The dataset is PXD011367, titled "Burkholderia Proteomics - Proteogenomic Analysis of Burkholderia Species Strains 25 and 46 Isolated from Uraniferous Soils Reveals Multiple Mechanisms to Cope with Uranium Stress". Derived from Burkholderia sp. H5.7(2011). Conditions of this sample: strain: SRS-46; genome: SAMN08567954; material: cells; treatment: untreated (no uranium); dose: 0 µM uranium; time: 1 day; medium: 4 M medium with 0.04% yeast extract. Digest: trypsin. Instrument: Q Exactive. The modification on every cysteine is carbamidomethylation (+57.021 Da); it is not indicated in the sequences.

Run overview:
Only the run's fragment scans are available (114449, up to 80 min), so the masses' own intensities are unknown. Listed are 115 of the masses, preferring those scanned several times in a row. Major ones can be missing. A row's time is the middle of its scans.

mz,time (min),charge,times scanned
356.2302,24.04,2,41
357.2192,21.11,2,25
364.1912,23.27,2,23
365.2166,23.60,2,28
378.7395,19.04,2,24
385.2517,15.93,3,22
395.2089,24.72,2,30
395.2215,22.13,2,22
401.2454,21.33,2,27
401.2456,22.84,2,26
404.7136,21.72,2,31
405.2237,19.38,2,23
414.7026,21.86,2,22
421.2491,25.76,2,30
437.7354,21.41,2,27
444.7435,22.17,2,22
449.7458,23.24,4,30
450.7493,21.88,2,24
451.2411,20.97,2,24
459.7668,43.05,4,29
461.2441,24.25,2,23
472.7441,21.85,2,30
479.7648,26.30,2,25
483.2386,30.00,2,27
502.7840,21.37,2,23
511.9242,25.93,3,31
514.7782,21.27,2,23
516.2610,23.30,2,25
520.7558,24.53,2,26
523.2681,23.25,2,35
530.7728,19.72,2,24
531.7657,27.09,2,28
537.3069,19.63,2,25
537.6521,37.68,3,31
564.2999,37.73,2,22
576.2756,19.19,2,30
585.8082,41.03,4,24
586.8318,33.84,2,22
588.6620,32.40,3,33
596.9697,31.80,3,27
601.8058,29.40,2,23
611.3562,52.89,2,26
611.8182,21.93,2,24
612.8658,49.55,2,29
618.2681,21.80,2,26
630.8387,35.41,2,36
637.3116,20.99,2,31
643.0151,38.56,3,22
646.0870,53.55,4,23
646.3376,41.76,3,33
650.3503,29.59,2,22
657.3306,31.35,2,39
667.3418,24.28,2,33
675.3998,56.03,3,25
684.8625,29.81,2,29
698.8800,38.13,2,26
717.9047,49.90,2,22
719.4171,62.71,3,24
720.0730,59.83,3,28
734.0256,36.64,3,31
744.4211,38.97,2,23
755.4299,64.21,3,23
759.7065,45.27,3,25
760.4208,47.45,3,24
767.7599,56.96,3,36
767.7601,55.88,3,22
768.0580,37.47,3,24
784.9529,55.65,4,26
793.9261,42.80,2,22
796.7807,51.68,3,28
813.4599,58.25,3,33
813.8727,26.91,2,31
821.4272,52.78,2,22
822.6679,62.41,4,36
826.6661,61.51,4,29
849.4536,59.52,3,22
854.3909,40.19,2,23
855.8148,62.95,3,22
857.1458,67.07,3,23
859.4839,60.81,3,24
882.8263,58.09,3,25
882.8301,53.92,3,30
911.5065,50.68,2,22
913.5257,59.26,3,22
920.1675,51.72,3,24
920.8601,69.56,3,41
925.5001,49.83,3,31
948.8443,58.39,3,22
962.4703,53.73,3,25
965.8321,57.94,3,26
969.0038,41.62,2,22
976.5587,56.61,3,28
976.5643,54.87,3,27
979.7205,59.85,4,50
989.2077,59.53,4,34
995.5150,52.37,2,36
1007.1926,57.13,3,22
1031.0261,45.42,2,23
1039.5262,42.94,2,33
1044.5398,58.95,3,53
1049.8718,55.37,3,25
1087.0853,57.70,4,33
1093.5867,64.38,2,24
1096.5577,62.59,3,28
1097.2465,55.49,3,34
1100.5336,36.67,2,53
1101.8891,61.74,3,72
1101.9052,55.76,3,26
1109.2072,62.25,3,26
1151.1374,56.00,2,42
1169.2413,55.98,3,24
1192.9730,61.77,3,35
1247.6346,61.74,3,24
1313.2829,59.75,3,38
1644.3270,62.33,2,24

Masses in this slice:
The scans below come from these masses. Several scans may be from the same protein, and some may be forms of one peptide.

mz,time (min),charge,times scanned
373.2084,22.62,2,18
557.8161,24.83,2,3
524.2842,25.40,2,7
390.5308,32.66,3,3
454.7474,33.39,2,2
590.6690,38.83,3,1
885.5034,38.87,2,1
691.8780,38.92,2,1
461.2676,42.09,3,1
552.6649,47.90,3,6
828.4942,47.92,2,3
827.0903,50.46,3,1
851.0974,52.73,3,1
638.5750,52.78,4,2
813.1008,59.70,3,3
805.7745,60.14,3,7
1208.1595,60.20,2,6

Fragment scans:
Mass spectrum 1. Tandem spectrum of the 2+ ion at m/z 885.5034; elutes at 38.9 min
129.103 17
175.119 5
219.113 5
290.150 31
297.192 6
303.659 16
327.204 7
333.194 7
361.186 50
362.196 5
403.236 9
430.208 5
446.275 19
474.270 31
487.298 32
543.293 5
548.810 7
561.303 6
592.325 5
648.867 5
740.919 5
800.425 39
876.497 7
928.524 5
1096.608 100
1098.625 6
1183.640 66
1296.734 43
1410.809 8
Assigned peaks:
- y1, 175.119
- y4, 487.298
- y7, 800.425
- y8, 928.524
- y10, 1096.608
- y10 2+, 548.810
- y11, 1183.640
- y11 2+, 592.325
- y12, 1296.734
- y12 2+, 648.867
- y14 2+, 740.919
- b2, 219.113
- b3, 290.150
- b4, 361.186
- b5, 474.270
- a4, 333.194
- a5, 446.275
- parent-H2O 2+, 876.497
- PAK internal, 297.192
- KPT internal, 327.204
Best match: FAAAILSPAKPTDALQR [confident]

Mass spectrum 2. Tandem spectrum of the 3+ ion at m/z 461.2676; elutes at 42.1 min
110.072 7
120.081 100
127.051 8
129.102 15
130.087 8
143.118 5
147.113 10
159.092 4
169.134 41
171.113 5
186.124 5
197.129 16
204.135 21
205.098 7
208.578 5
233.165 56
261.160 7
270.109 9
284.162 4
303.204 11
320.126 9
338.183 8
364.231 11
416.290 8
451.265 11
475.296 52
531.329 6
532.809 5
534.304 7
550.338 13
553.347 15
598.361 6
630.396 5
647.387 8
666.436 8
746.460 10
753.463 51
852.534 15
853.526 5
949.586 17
Assigned peaks:
- y1, 147.113
- y2, 204.135
- y3, 303.204
- y4, 416.290
- y5, 553.347
- y6, 666.436
- y7, 753.463
- y8, 852.534
- y9, 949.586
- y9 2+, 475.296
- y10 2+, 532.809
- b2, 261.160
- y1-H2O, 129.102
- y1-NH3, 130.087
- y2-H2O, 186.124
- a2, 233.165
- PV-CO internal, 169.134
- PV internal, 197.129
- FG internal, 205.098
- GDP internal, 270.109
- PVS internal, 284.162
- FGD internal, 320.126
- SLH internal, 338.183
- SLHL internal, 451.265
- PVSLH internal, 534.304
- PVSLHL internal, 647.387
- immonium H, 110.072
- immonium F, 120.081
Best match: LFGDPVSLHLVGK [confident]

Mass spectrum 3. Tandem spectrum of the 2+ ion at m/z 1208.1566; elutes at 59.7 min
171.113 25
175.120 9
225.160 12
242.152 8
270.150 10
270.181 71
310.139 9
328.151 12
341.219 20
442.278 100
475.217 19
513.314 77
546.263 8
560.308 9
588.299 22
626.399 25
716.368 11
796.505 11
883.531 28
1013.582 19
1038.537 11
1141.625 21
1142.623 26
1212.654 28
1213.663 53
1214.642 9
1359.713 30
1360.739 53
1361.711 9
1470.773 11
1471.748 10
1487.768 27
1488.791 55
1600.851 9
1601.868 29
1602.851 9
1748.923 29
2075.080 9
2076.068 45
Assigned peaks:
- y1, 175.120
- y4, 442.278
- y5, 513.314
- y6, 626.399
- y8, 796.505
- y9, 883.531
- y11, 1141.625
- y12, 1212.654
- y13, 1359.713
- y14, 1488.791
- y15, 1601.868
- y16, 1748.923
- b2, 171.113
- b3, 270.181
- b4, 341.219
- y14-H2O, 1470.773
- y14-NH3, 1471.748
- b10-NH3, 1038.537
- y11 M+1, 1142.623
- y12 M+1, 1213.663
Best match: GLVAPVEFIQ[Deamidated]FAEESGLIAPLGR as its M+1 isotope [probable]

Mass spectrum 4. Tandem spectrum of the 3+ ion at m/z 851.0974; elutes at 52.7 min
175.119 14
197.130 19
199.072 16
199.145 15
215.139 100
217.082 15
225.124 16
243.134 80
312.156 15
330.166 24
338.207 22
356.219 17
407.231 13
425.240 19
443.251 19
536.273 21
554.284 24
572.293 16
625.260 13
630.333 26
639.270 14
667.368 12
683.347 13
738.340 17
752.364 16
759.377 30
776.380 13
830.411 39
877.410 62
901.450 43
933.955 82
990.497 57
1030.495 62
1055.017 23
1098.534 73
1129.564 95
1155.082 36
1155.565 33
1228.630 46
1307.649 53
Assigned peaks:
- y1, 175.119
- y6, 630.333
- y7, 759.377
- y8, 830.411
- y9, 901.450
- y10, 1030.495
- y12, 1228.630
- y13 2+, 683.347
- y15 2+, 776.380
- y17 2+, 877.410
- y18 2+, 933.955
- y19 2+, 990.497
- y20 2+, 1055.017
- y21 2+, 1098.534
- y22 2+, 1155.082
- b2, 243.134
- b3, 356.219
- b4, 443.251
- b5, 572.293
- b10, 1129.564
- b2-H2O, 225.124
- b3-H2O, 338.207
- b4-H2O, 425.240
- b5-H2O, 554.284
- b6-H2O, 667.368
- a2, 215.139
- SE-H2O internal, 199.072
- VV internal, 199.145
- SE internal, 217.082
- LSE-H2O internal, 312.156
- LSE internal, 330.166
Best match: ELLSEILSDEGHVVEAAENAQAAR [confident]

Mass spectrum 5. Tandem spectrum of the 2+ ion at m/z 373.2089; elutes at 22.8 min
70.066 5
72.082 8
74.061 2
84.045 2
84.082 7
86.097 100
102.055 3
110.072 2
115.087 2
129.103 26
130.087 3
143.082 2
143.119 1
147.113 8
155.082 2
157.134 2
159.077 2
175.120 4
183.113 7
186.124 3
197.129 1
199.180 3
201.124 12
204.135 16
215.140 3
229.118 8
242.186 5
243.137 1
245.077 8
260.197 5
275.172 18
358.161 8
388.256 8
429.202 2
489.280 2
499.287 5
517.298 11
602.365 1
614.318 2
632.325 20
Assigned peaks:
- y1, 147.113
- y2, 260.197
- y4, 388.256
- y5, 517.298
- y6, 632.325
- b2, 229.118
- b3, 358.161
- b4, 429.202
- y1-H2O, 129.103
- y1-NH3, 130.087
- y2-H2O, 242.186
- y5-H2O, 499.287
- y6-H2O, 614.318
- a2, 201.124
- DE internal, 245.077
- immonium E-H2O, 84.045
- immonium K-NH3, 84.082
- immonium L/I, 86.097
- immonium E, 102.055
Best match: LDEAGLK [confident]

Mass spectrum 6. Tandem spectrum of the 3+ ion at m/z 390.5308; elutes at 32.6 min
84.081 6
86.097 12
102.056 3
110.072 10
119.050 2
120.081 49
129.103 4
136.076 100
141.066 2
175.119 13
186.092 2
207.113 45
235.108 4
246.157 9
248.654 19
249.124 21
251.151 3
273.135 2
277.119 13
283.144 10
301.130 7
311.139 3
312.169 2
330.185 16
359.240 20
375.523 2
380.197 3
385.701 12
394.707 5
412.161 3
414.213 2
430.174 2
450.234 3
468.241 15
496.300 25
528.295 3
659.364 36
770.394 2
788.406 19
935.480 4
Assigned peaks:
- y1, 175.119
- y2, 246.157
- y3, 359.240
- y4, 496.300
- y4 2+, 248.654
- y5, 659.364
- y5 2+, 330.185
- y6, 788.406
- y6 2+, 394.707
- y7, 935.480
- y7 2+, 468.241
- b2, 235.108
- y6-H2O, 770.394
- y6-H2O 2+, 385.701
- a2, 207.113
- FE-CO internal, 249.124
- HL internal, 251.151
- YH-CO internal, 273.135
- FE internal, 277.119
- YF-CO internal, 283.144
- YH internal, 301.130
- YF internal, 311.139
- EYH-H2O internal, 412.161
- YHL internal, 414.213
- EYH internal, 430.174
- immonium L/I, 86.097
- immonium E, 102.056
- immonium H, 110.072
- immonium F, 120.081
- immonium Y, 136.076
Best match: AYFEYHLAR [confident]

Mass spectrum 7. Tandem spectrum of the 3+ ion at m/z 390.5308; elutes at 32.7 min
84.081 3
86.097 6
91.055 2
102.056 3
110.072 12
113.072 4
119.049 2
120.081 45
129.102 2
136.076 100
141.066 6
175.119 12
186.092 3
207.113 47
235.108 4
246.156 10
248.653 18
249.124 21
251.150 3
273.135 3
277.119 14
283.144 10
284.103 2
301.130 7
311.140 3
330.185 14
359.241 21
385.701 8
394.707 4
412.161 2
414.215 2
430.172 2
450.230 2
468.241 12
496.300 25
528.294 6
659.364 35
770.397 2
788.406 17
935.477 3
The same precursor as scan 6 and at about the same time. The peaks in common include scan 6's y4, y4 2+, y5, y5 2+, y6, y6 2+, y7 and y7 2+.
Assigned peaks:
- y1, 175.119
- y2, 246.156
- y3, 359.241
- y4, 496.300
- y4 2+, 248.653
- y5, 659.364
- y5 2+, 330.185
- y6, 788.406
- y6 2+, 394.707
- y7, 935.477
- y7 2+, 468.241
- b2, 235.108
- y6-H2O, 770.397
- y6-H2O 2+, 385.701
- a2, 207.113
- FE-CO internal, 249.124
- HL internal, 251.150
- YH-CO internal, 273.135
- FE internal, 277.119
- YF-CO internal, 283.144
- YH internal, 301.130
- YF internal, 311.140
- EYH-H2O internal, 412.161
- YHL internal, 414.215
- EYH internal, 430.172
- immonium L/I, 86.097
- immonium E, 102.056
- immonium H, 110.072
- immonium F, 120.081
- immonium Y, 136.076
Best match: AYFEYHLAR [confident]

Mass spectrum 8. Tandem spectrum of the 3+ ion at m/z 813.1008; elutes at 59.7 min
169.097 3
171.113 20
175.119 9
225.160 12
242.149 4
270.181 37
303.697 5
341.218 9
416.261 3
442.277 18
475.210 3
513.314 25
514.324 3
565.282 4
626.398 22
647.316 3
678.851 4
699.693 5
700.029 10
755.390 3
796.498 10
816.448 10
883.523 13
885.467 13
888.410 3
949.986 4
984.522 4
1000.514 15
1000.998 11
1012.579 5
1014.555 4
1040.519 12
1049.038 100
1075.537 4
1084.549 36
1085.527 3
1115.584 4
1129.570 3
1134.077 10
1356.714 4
Assigned peaks:
- y1, 175.119
- y4, 442.277
- y5, 513.314
- y6, 626.398
- y8, 796.498
- y10, 1012.579
- y18 2+, 1000.514
- y19 2+, 1049.038
- y20 2+, 1084.549
- y21 2+, 1134.077
- b2, 171.113
- b3, 270.181
- b4, 341.218
- y19-NH3 2+, 1040.519
- y20-H2O 2+, 1075.537
- AP internal, 169.097
- IQ internal, 242.149
Best match: GLVAPVEFIQFAEESGLIAPLGR with an aluminium ion in place of three protons (+23.958 Da) (unlocalised) [probable]

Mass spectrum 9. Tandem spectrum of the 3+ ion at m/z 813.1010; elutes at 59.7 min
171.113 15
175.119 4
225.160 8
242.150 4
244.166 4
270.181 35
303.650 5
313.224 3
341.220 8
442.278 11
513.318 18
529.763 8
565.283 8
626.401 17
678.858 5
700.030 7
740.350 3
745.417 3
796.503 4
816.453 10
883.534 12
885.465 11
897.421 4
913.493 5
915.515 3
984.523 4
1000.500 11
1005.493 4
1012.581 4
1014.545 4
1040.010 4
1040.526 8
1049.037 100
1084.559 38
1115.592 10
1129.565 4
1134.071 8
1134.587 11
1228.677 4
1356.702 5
The same precursor as scan 8 and at about the same time. The peaks in common include that scan's y5, y6, y8, y10, y18 2+, y19 2+, y20 2+ and y21 2+.
Assigned peaks:
- y1, 175.119
- y4, 442.278
- y5, 513.318
- y6, 626.401
- y8, 796.503
- y9, 883.534
- y10, 1012.581
- y18 2+, 1000.500
- y19 2+, 1049.037
- y20 2+, 1084.559
- y21 2+, 1134.071
- b2, 171.113
- b3, 270.181
- b4, 341.220
- y19-H2O 2+, 1040.010
- y19-NH3 2+, 1040.526
- a4, 313.224
- IQ internal, 242.150
Best match: GLVAPVEFIQFAEESGLIAPLGR and an aluminium ion in place of three protons (+23.958 Da), position not fixed by the fragments [probable]

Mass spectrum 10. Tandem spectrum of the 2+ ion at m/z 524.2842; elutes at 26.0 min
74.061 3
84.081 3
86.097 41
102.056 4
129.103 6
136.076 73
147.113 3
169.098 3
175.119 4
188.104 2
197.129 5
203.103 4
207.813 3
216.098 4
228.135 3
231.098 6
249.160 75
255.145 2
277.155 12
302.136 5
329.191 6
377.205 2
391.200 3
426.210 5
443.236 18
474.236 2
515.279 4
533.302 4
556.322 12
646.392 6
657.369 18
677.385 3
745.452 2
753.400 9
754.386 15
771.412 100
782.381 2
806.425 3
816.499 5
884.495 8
Assigned peaks:
- y1, 175.119
- y3, 329.191
- y4, 443.236
- y5, 556.322
- y6, 657.369
- y7, 771.412
- y8, 884.495
- b2, 277.155
- b3, 391.200
- y2-NH3, 255.145
- y4-NH3, 426.210
- y7-H2O, 753.400
- y7-NH3, 754.386
- y7-H2O 2+, 377.205
- b4-H2O, 474.236
- a2, 249.160
- parent-H2O 2+, 515.279
- NT-CO internal, 188.104
- NT internal, 216.098
- IN internal, 228.135
- immonium T, 74.061
- immonium L/I, 86.097
- immonium Y, 136.076
Best match: YINTINGPR [confident]

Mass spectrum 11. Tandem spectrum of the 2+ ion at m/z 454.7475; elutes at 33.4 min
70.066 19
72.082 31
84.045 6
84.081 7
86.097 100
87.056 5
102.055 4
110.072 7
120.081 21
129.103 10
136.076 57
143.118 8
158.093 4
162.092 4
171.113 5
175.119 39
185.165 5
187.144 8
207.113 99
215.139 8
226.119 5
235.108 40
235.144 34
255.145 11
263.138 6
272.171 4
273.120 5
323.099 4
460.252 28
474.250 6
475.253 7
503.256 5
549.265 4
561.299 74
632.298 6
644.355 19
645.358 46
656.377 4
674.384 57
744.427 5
Assigned peaks:
- y1, 175.119
- y4, 460.252
- y5, 561.299
- y6, 674.384
- b2, 235.108
- y1-NH3, 158.093
- y2-NH3, 273.120
- y6-H2O, 656.377
- a2, 207.113
- GI-CO internal, 143.118
- GI internal, 171.113
- IT-CO internal, 187.144
- IT internal, 215.139
- immonium L/I, 86.097
- immonium F, 120.081
Best match: SFITGIDR [confident]

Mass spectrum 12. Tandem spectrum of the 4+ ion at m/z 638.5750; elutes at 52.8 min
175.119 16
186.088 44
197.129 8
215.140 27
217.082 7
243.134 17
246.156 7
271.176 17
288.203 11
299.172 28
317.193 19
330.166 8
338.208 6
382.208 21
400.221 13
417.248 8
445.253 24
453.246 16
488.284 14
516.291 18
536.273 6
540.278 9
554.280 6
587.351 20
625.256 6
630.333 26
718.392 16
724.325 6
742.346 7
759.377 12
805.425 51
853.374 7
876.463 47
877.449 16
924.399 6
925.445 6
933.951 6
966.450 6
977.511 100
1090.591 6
Same neutral mass as scan 4, in a different charge state and at about the same time. Shared peaks include that scan's b2, y1, y6, y7 and y18 2+.
Assigned peaks:
- y1, 175.119
- y2, 246.156
- y3, 317.193
- y4, 445.253
- y5, 516.291
- y6, 630.333
- y7, 759.377
- y18 2+, 933.951
- b2, 243.134
- y7-NH3, 742.346
- y18-NH3 2+, 925.445
- b3-H2O, 338.208
- b5-H2O, 554.280
- a2, 215.140
- LSE internal, 330.166
Best match: ELLSEILSDEGHVVEAAENAQAAR [probable]

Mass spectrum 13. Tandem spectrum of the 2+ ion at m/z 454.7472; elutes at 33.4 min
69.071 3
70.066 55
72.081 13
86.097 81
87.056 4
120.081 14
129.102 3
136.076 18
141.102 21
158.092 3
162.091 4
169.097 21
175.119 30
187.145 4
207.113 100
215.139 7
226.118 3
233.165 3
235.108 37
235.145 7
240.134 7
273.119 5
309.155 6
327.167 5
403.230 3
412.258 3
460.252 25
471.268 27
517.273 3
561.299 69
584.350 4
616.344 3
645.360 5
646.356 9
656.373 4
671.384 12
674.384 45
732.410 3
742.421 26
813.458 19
Same precursor as scan 11 and at about the same time. The peaks in common include scan 11's b2, y1, y4, y5 and y6.
Assigned peaks:
- y1, 175.119
- y3, 403.230
- y4, 460.252
- y5, 561.299
- y6, 674.384
- b2, 235.108
- y1-NH3, 158.092
- y2-NH3, 273.119
- y6-H2O, 656.373
- a2, 207.113
- IT-CO internal, 187.145
- IT internal, 215.139
- immonium L/I, 86.097
- immonium F, 120.081
Best match: SFITGIDR [confident]

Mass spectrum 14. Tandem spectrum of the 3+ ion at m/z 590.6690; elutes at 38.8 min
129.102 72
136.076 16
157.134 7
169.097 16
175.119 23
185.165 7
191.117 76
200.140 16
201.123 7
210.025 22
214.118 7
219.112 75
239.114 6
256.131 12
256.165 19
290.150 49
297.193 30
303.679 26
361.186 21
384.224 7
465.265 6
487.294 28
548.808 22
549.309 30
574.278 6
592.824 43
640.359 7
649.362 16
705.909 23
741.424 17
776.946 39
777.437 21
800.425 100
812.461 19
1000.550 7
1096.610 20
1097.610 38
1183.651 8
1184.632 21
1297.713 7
Same neutral mass as scan 1, in a different charge state and at about the same time. The peaks in common include that scan's b3, b4, y1, y4, y7, y10, y10 2+ and y11.
Assigned peaks:
- y1, 175.119
- y4, 487.294
- y7, 800.425
- y10, 1096.610
- y10 2+, 548.808
- y11, 1183.651
- b2, 219.112
- b3, 290.150
- b4, 361.186
- y12-NH3 2+, 640.359
- a2, 191.117
- PA internal, 169.097
- AK internal, 200.140
- LS internal, 201.123
- AAA internal, 214.118
- SPA internal, 256.131
- AAI internal, 256.165
- PAK internal, 297.193
- SPAK internal, 384.224
- y10 2+ M+1, 549.309
Best match: FAAAILSPAKPTDALQR [confident]

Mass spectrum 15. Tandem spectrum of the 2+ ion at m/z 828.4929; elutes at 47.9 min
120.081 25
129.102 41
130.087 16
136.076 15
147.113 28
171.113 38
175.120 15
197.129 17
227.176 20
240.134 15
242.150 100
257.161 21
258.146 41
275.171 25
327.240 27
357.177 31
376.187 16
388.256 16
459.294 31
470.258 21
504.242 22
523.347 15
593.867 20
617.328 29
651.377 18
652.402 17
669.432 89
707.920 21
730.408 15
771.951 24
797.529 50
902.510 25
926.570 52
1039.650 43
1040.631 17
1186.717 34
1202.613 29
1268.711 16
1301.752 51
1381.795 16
Assigned peaks:
- y1, 147.113
- y2, 275.171
- y3, 388.256
- y4, 459.294
- y6, 669.432
- y7, 797.529
- y8, 926.570
- y9, 1039.650
- y10, 1186.717
- y10 2+, 593.867
- y11, 1301.752
- y11 2+, 651.377
- y12 2+, 707.920
- y14 2+, 771.951
- b2, 171.113
- b3, 242.150
- b5, 470.258
- b6, 617.328
- b7, 730.408
- b12, 1268.711
- b13, 1381.795
- y1-H2O, 129.102
- y1-NH3, 130.087
- y2-H2O, 257.161
- y2-NH3, 258.146
- y6-NH3, 652.402
- GALD internal, 357.177
- LDF internal, 376.187
- immonium F, 120.081
Best match: IGALDFLEKPIALQK [confident]

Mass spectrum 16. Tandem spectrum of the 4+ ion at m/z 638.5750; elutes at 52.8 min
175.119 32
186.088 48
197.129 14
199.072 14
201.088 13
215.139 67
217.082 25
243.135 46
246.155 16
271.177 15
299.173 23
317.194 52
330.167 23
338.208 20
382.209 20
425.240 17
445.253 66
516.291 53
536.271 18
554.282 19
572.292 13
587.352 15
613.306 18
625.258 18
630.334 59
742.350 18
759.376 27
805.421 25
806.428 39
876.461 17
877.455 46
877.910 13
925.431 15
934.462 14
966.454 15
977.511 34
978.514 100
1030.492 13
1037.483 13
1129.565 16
The same precursor as scan 12 and at about the same time. The peaks in common include scan 12's b2, y1, y2, y3, y4, y5, y6 and y7.
Assigned peaks:
- y1, 175.119
- y2, 246.155
- y3, 317.194
- y4, 445.253
- y5, 516.291
- y6, 630.334
- y7, 759.376
- y10, 1030.492
- b2, 243.135
- b5, 572.292
- b10, 1129.565
- y6-NH3, 613.306
- y7-NH3, 742.350
- y18-NH3 2+, 925.431
- b3-H2O, 338.208
- b4-H2O, 425.240
- b5-H2O, 554.282
- a2, 215.139
- NA internal, 186.088
- SE-H2O internal, 199.072
- EA internal, 201.088
- SE internal, 217.082
- LSE internal, 330.167
Best match: ELLSEILSDEGHVVEAAENAQAAR [probable]

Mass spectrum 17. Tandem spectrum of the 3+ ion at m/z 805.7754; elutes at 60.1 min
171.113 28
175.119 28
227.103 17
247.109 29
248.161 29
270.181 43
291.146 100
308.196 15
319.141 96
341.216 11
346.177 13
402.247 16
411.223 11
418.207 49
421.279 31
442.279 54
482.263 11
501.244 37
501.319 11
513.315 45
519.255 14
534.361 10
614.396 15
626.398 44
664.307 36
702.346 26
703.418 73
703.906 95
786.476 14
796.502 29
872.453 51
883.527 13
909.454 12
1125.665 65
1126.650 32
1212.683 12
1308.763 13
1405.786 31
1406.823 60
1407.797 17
Assigned peaks:
- y1, 175.119
- y4, 442.279
- y5, 513.315
- y6, 626.398
- y8, 796.502
- y9, 883.527
- b2, 171.113
- b3, 270.181
- b4, 341.216
Best match: GLVAPVEFIQFAEESGLIAPLGR as its M+2 isotope [possible]; or GLVAPVEFIQ[Deamidated]FAEESGLIAPLGR as its M+1 isotope [possible]
The extra dalton could be deamidation or an isotope peak.

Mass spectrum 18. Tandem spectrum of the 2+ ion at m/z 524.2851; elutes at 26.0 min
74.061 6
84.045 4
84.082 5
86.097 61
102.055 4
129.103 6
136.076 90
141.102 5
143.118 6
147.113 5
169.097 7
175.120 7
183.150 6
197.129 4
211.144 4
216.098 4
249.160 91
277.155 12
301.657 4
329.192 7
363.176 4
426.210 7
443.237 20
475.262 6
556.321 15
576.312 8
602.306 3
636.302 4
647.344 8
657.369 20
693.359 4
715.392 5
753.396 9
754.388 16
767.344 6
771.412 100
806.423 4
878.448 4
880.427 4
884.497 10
The same precursor as scan 10 and at about the same time. Recurring here: that scan's b2, y1, y3, y4, y5, y6, y7 and y8.
Assigned peaks:
- y1, 175.120
- y3, 329.192
- y4, 443.237
- y5, 556.321
- y6, 657.369
- y7, 771.412
- y8, 884.497
- b2, 277.155
- y4-NH3, 426.210
- y7-H2O, 753.396
- y7-NH3, 754.388
- a2, 249.160
- NT internal, 216.098
- immonium T, 74.061
- immonium L/I, 86.097
- immonium Y, 136.076
Best match: YINTINGPR [confident]

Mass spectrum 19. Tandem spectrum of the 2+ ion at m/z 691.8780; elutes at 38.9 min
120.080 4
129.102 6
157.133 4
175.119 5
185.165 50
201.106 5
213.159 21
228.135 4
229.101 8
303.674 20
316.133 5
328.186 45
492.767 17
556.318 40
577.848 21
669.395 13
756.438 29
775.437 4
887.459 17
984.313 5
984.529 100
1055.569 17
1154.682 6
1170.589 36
Assigned peaks:
- y1, 175.119
- y8, 984.529
- y8 2+, 492.767
- y9, 1055.569
- y10, 1170.589
- b2, 213.159
- b3, 328.186
- a2, 185.165
Best match: VLDALHAYPLDR [likely]

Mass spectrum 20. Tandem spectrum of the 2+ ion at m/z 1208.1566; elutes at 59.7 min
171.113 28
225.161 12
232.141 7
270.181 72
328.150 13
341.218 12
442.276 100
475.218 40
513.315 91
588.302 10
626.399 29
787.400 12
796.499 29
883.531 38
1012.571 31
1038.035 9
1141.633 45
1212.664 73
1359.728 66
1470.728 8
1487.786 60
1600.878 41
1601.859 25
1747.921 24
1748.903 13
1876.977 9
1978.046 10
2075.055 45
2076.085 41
Assigned peaks:
- y2, 232.141
- y4, 442.276
- y5, 513.315
- y6, 626.399
- y8, 796.499
- y9, 883.531
- y10, 1012.571
- y11, 1141.633
- y12, 1212.664
- y13, 1359.728
- y14, 1487.786
- y15, 1600.878
- y16, 1747.921
- y17, 1876.977
- b2, 171.113
- b3, 270.181
- b4, 341.218
Best match: GLVAPVEFIQFAEESGLIAPLGR as its M+2 isotope [confident]

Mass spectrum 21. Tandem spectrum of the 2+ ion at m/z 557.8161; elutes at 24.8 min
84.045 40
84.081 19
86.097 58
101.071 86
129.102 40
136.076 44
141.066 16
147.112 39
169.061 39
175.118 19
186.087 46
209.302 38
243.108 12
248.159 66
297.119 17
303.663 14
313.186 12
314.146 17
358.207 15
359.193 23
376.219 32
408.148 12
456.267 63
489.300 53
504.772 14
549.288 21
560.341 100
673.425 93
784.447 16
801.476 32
Assigned peaks: none made
Best match: no reliable match

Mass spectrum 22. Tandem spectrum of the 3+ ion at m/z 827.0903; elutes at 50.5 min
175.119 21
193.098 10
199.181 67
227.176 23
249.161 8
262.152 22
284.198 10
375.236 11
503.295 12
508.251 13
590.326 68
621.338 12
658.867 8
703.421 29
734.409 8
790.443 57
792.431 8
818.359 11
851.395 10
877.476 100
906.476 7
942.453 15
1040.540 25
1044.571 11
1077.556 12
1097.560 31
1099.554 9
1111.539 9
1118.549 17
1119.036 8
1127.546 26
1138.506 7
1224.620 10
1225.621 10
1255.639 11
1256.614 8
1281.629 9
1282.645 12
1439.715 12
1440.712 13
Assigned peaks:
- y1, 175.119
- y2, 262.152
- y3, 375.236
- y4, 503.295
- y5, 590.326
- y7, 790.443
- y8, 877.476
- y9, 1040.540
- y10, 1097.560
- y12, 1255.639
- b2, 227.176
- b3, 284.198
- b10, 1077.556
- b11, 1224.620
- b14, 1439.715
- a2, 199.181
- b11 M+1, 1225.621
- b14 M+1, 1440.712
Best match: LLGAEIHLDDFGTGYSSLSQLSR [confident]

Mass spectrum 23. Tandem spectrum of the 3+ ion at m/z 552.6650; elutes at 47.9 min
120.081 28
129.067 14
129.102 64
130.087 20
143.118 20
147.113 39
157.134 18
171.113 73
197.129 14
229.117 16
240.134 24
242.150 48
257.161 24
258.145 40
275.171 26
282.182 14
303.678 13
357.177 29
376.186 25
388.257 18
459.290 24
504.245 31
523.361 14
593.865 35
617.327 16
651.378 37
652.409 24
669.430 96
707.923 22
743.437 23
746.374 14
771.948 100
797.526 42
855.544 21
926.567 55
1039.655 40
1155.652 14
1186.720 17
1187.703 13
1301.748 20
Same neutral mass as scan 15, in a different charge state and at about the same time. Shared peaks include that scan's y8, y9, y10, y10 2+, y11, y11 2+, y12 2+ and y14 2+.
Assigned peaks:
- y1, 147.113
- y2, 275.171
- y3, 388.257
- y4, 459.290
- y6, 669.430
- y7, 797.526
- y8, 926.567
- y9, 1039.655
- y10, 1186.720
- y10 2+, 593.865
- y11, 1301.748
- y11 2+, 651.378
- y12 2+, 707.923
- y13 2+, 743.437
- y14 2+, 771.948
- b2, 171.113
- b3, 242.150
- b6, 617.327
- y1-H2O, 129.102
- y1-NH3, 130.087
- y2-H2O, 257.161
- y2-NH3, 258.145
- y6-NH3, 652.409
- a2, 143.118
- GA internal, 129.067
- LD internal, 229.117
- PIA internal, 282.182
- GALD internal, 357.177
- LDF internal, 376.186
- immonium F, 120.081
Best match: IGALDFLEKPIALQK [confident]

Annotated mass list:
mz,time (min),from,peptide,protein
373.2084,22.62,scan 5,LDEAGLK,RNase II stability modulator (A0AB73G724)
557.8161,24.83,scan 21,unknown,-
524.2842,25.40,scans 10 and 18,YINTINGPR,RNase II stability modulator (A0AB73G724)
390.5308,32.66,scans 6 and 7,AYFEYHLAR,"Bacterial regulatory, Fis family protein (A0AA89CJP2)"
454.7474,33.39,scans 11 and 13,SFITGIDR,RNase II stability modulator (A0AB73G724)
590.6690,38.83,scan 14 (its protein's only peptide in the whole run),FAAAILSPAKPTDALQR,DUF1778 domain-containing protein (A0A1B4LHB5) (rests on one peptide)
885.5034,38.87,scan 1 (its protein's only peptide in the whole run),FAAAILSPAKPTDALQR,DUF1778 domain-containing protein (A0A1B4LHB5) (rests on one peptide)
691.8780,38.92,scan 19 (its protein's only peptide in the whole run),VLDALHAYPLDR (uncertain),"Uncharacterized protein (A0A0J5W787), if the peptide is right (rests on one peptide)"
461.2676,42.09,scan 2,LFGDPVSLHLVGK,RNase II stability modulator (A0AB73G724)
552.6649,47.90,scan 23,IGALDFLEKPIALQK,"Bacterial regulatory, Fis family protein (A0AA89CJP2)"
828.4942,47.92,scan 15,IGALDFLEKPIALQK,"Bacterial regulatory, Fis family protein (A0AA89CJP2)"
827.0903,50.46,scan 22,LLGAEIHLDDFGTGYSSLSQLSR,RNase II stability modulator (A0AB73G724)
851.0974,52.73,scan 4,ELLSEILSDEGHVVEAAENAQAAR,"Bacterial regulatory, Fis family protein (A0AA89CJP2)"
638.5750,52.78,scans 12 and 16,ELLSEILSDEGHVVEAAENAQAAR,"Bacterial regulatory, Fis family protein (A0AA89CJP2)"
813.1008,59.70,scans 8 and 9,"GLVAPVEFIQFAEESGLIAPLGR plus an aluminium ion in place of three protons (+23.958 Da), site not determined",RNase II stability modulator (A0AB73G724)
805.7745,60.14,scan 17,GLVAPVEFIQFAEESGLIAPLGR as its M+2 isotope (uncertain),RNase II stability modulator (A0AB73G724)
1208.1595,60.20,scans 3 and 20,GLVAPVEFIQFAEESGLIAPLGR as its M+2 isotope,RNase II stability modulator (A0AB73G724)

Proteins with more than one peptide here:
- Scans 2, 3, 5, 8, 9, 10, 11, 13, 17, 18, 20 and 22: 6 peptides of RNase II stability modulator (WJ53_34440, A0AB73G724, Burkholderia ubonensis). These scans cover residues 69-81, 187-195, 454-476, 520-526, 555-577 and 588-595 of its 667 residues.
- Scans 4, 6, 7, 12, 15, 16 and 23: 3 peptides of Bacterial regulatory, Fis family protein (DM43_6410, A0AA89CJP2, Burkholderia cepacia). These scans cover residues 15-38, 95-109 and 186-194 of its 233 residues.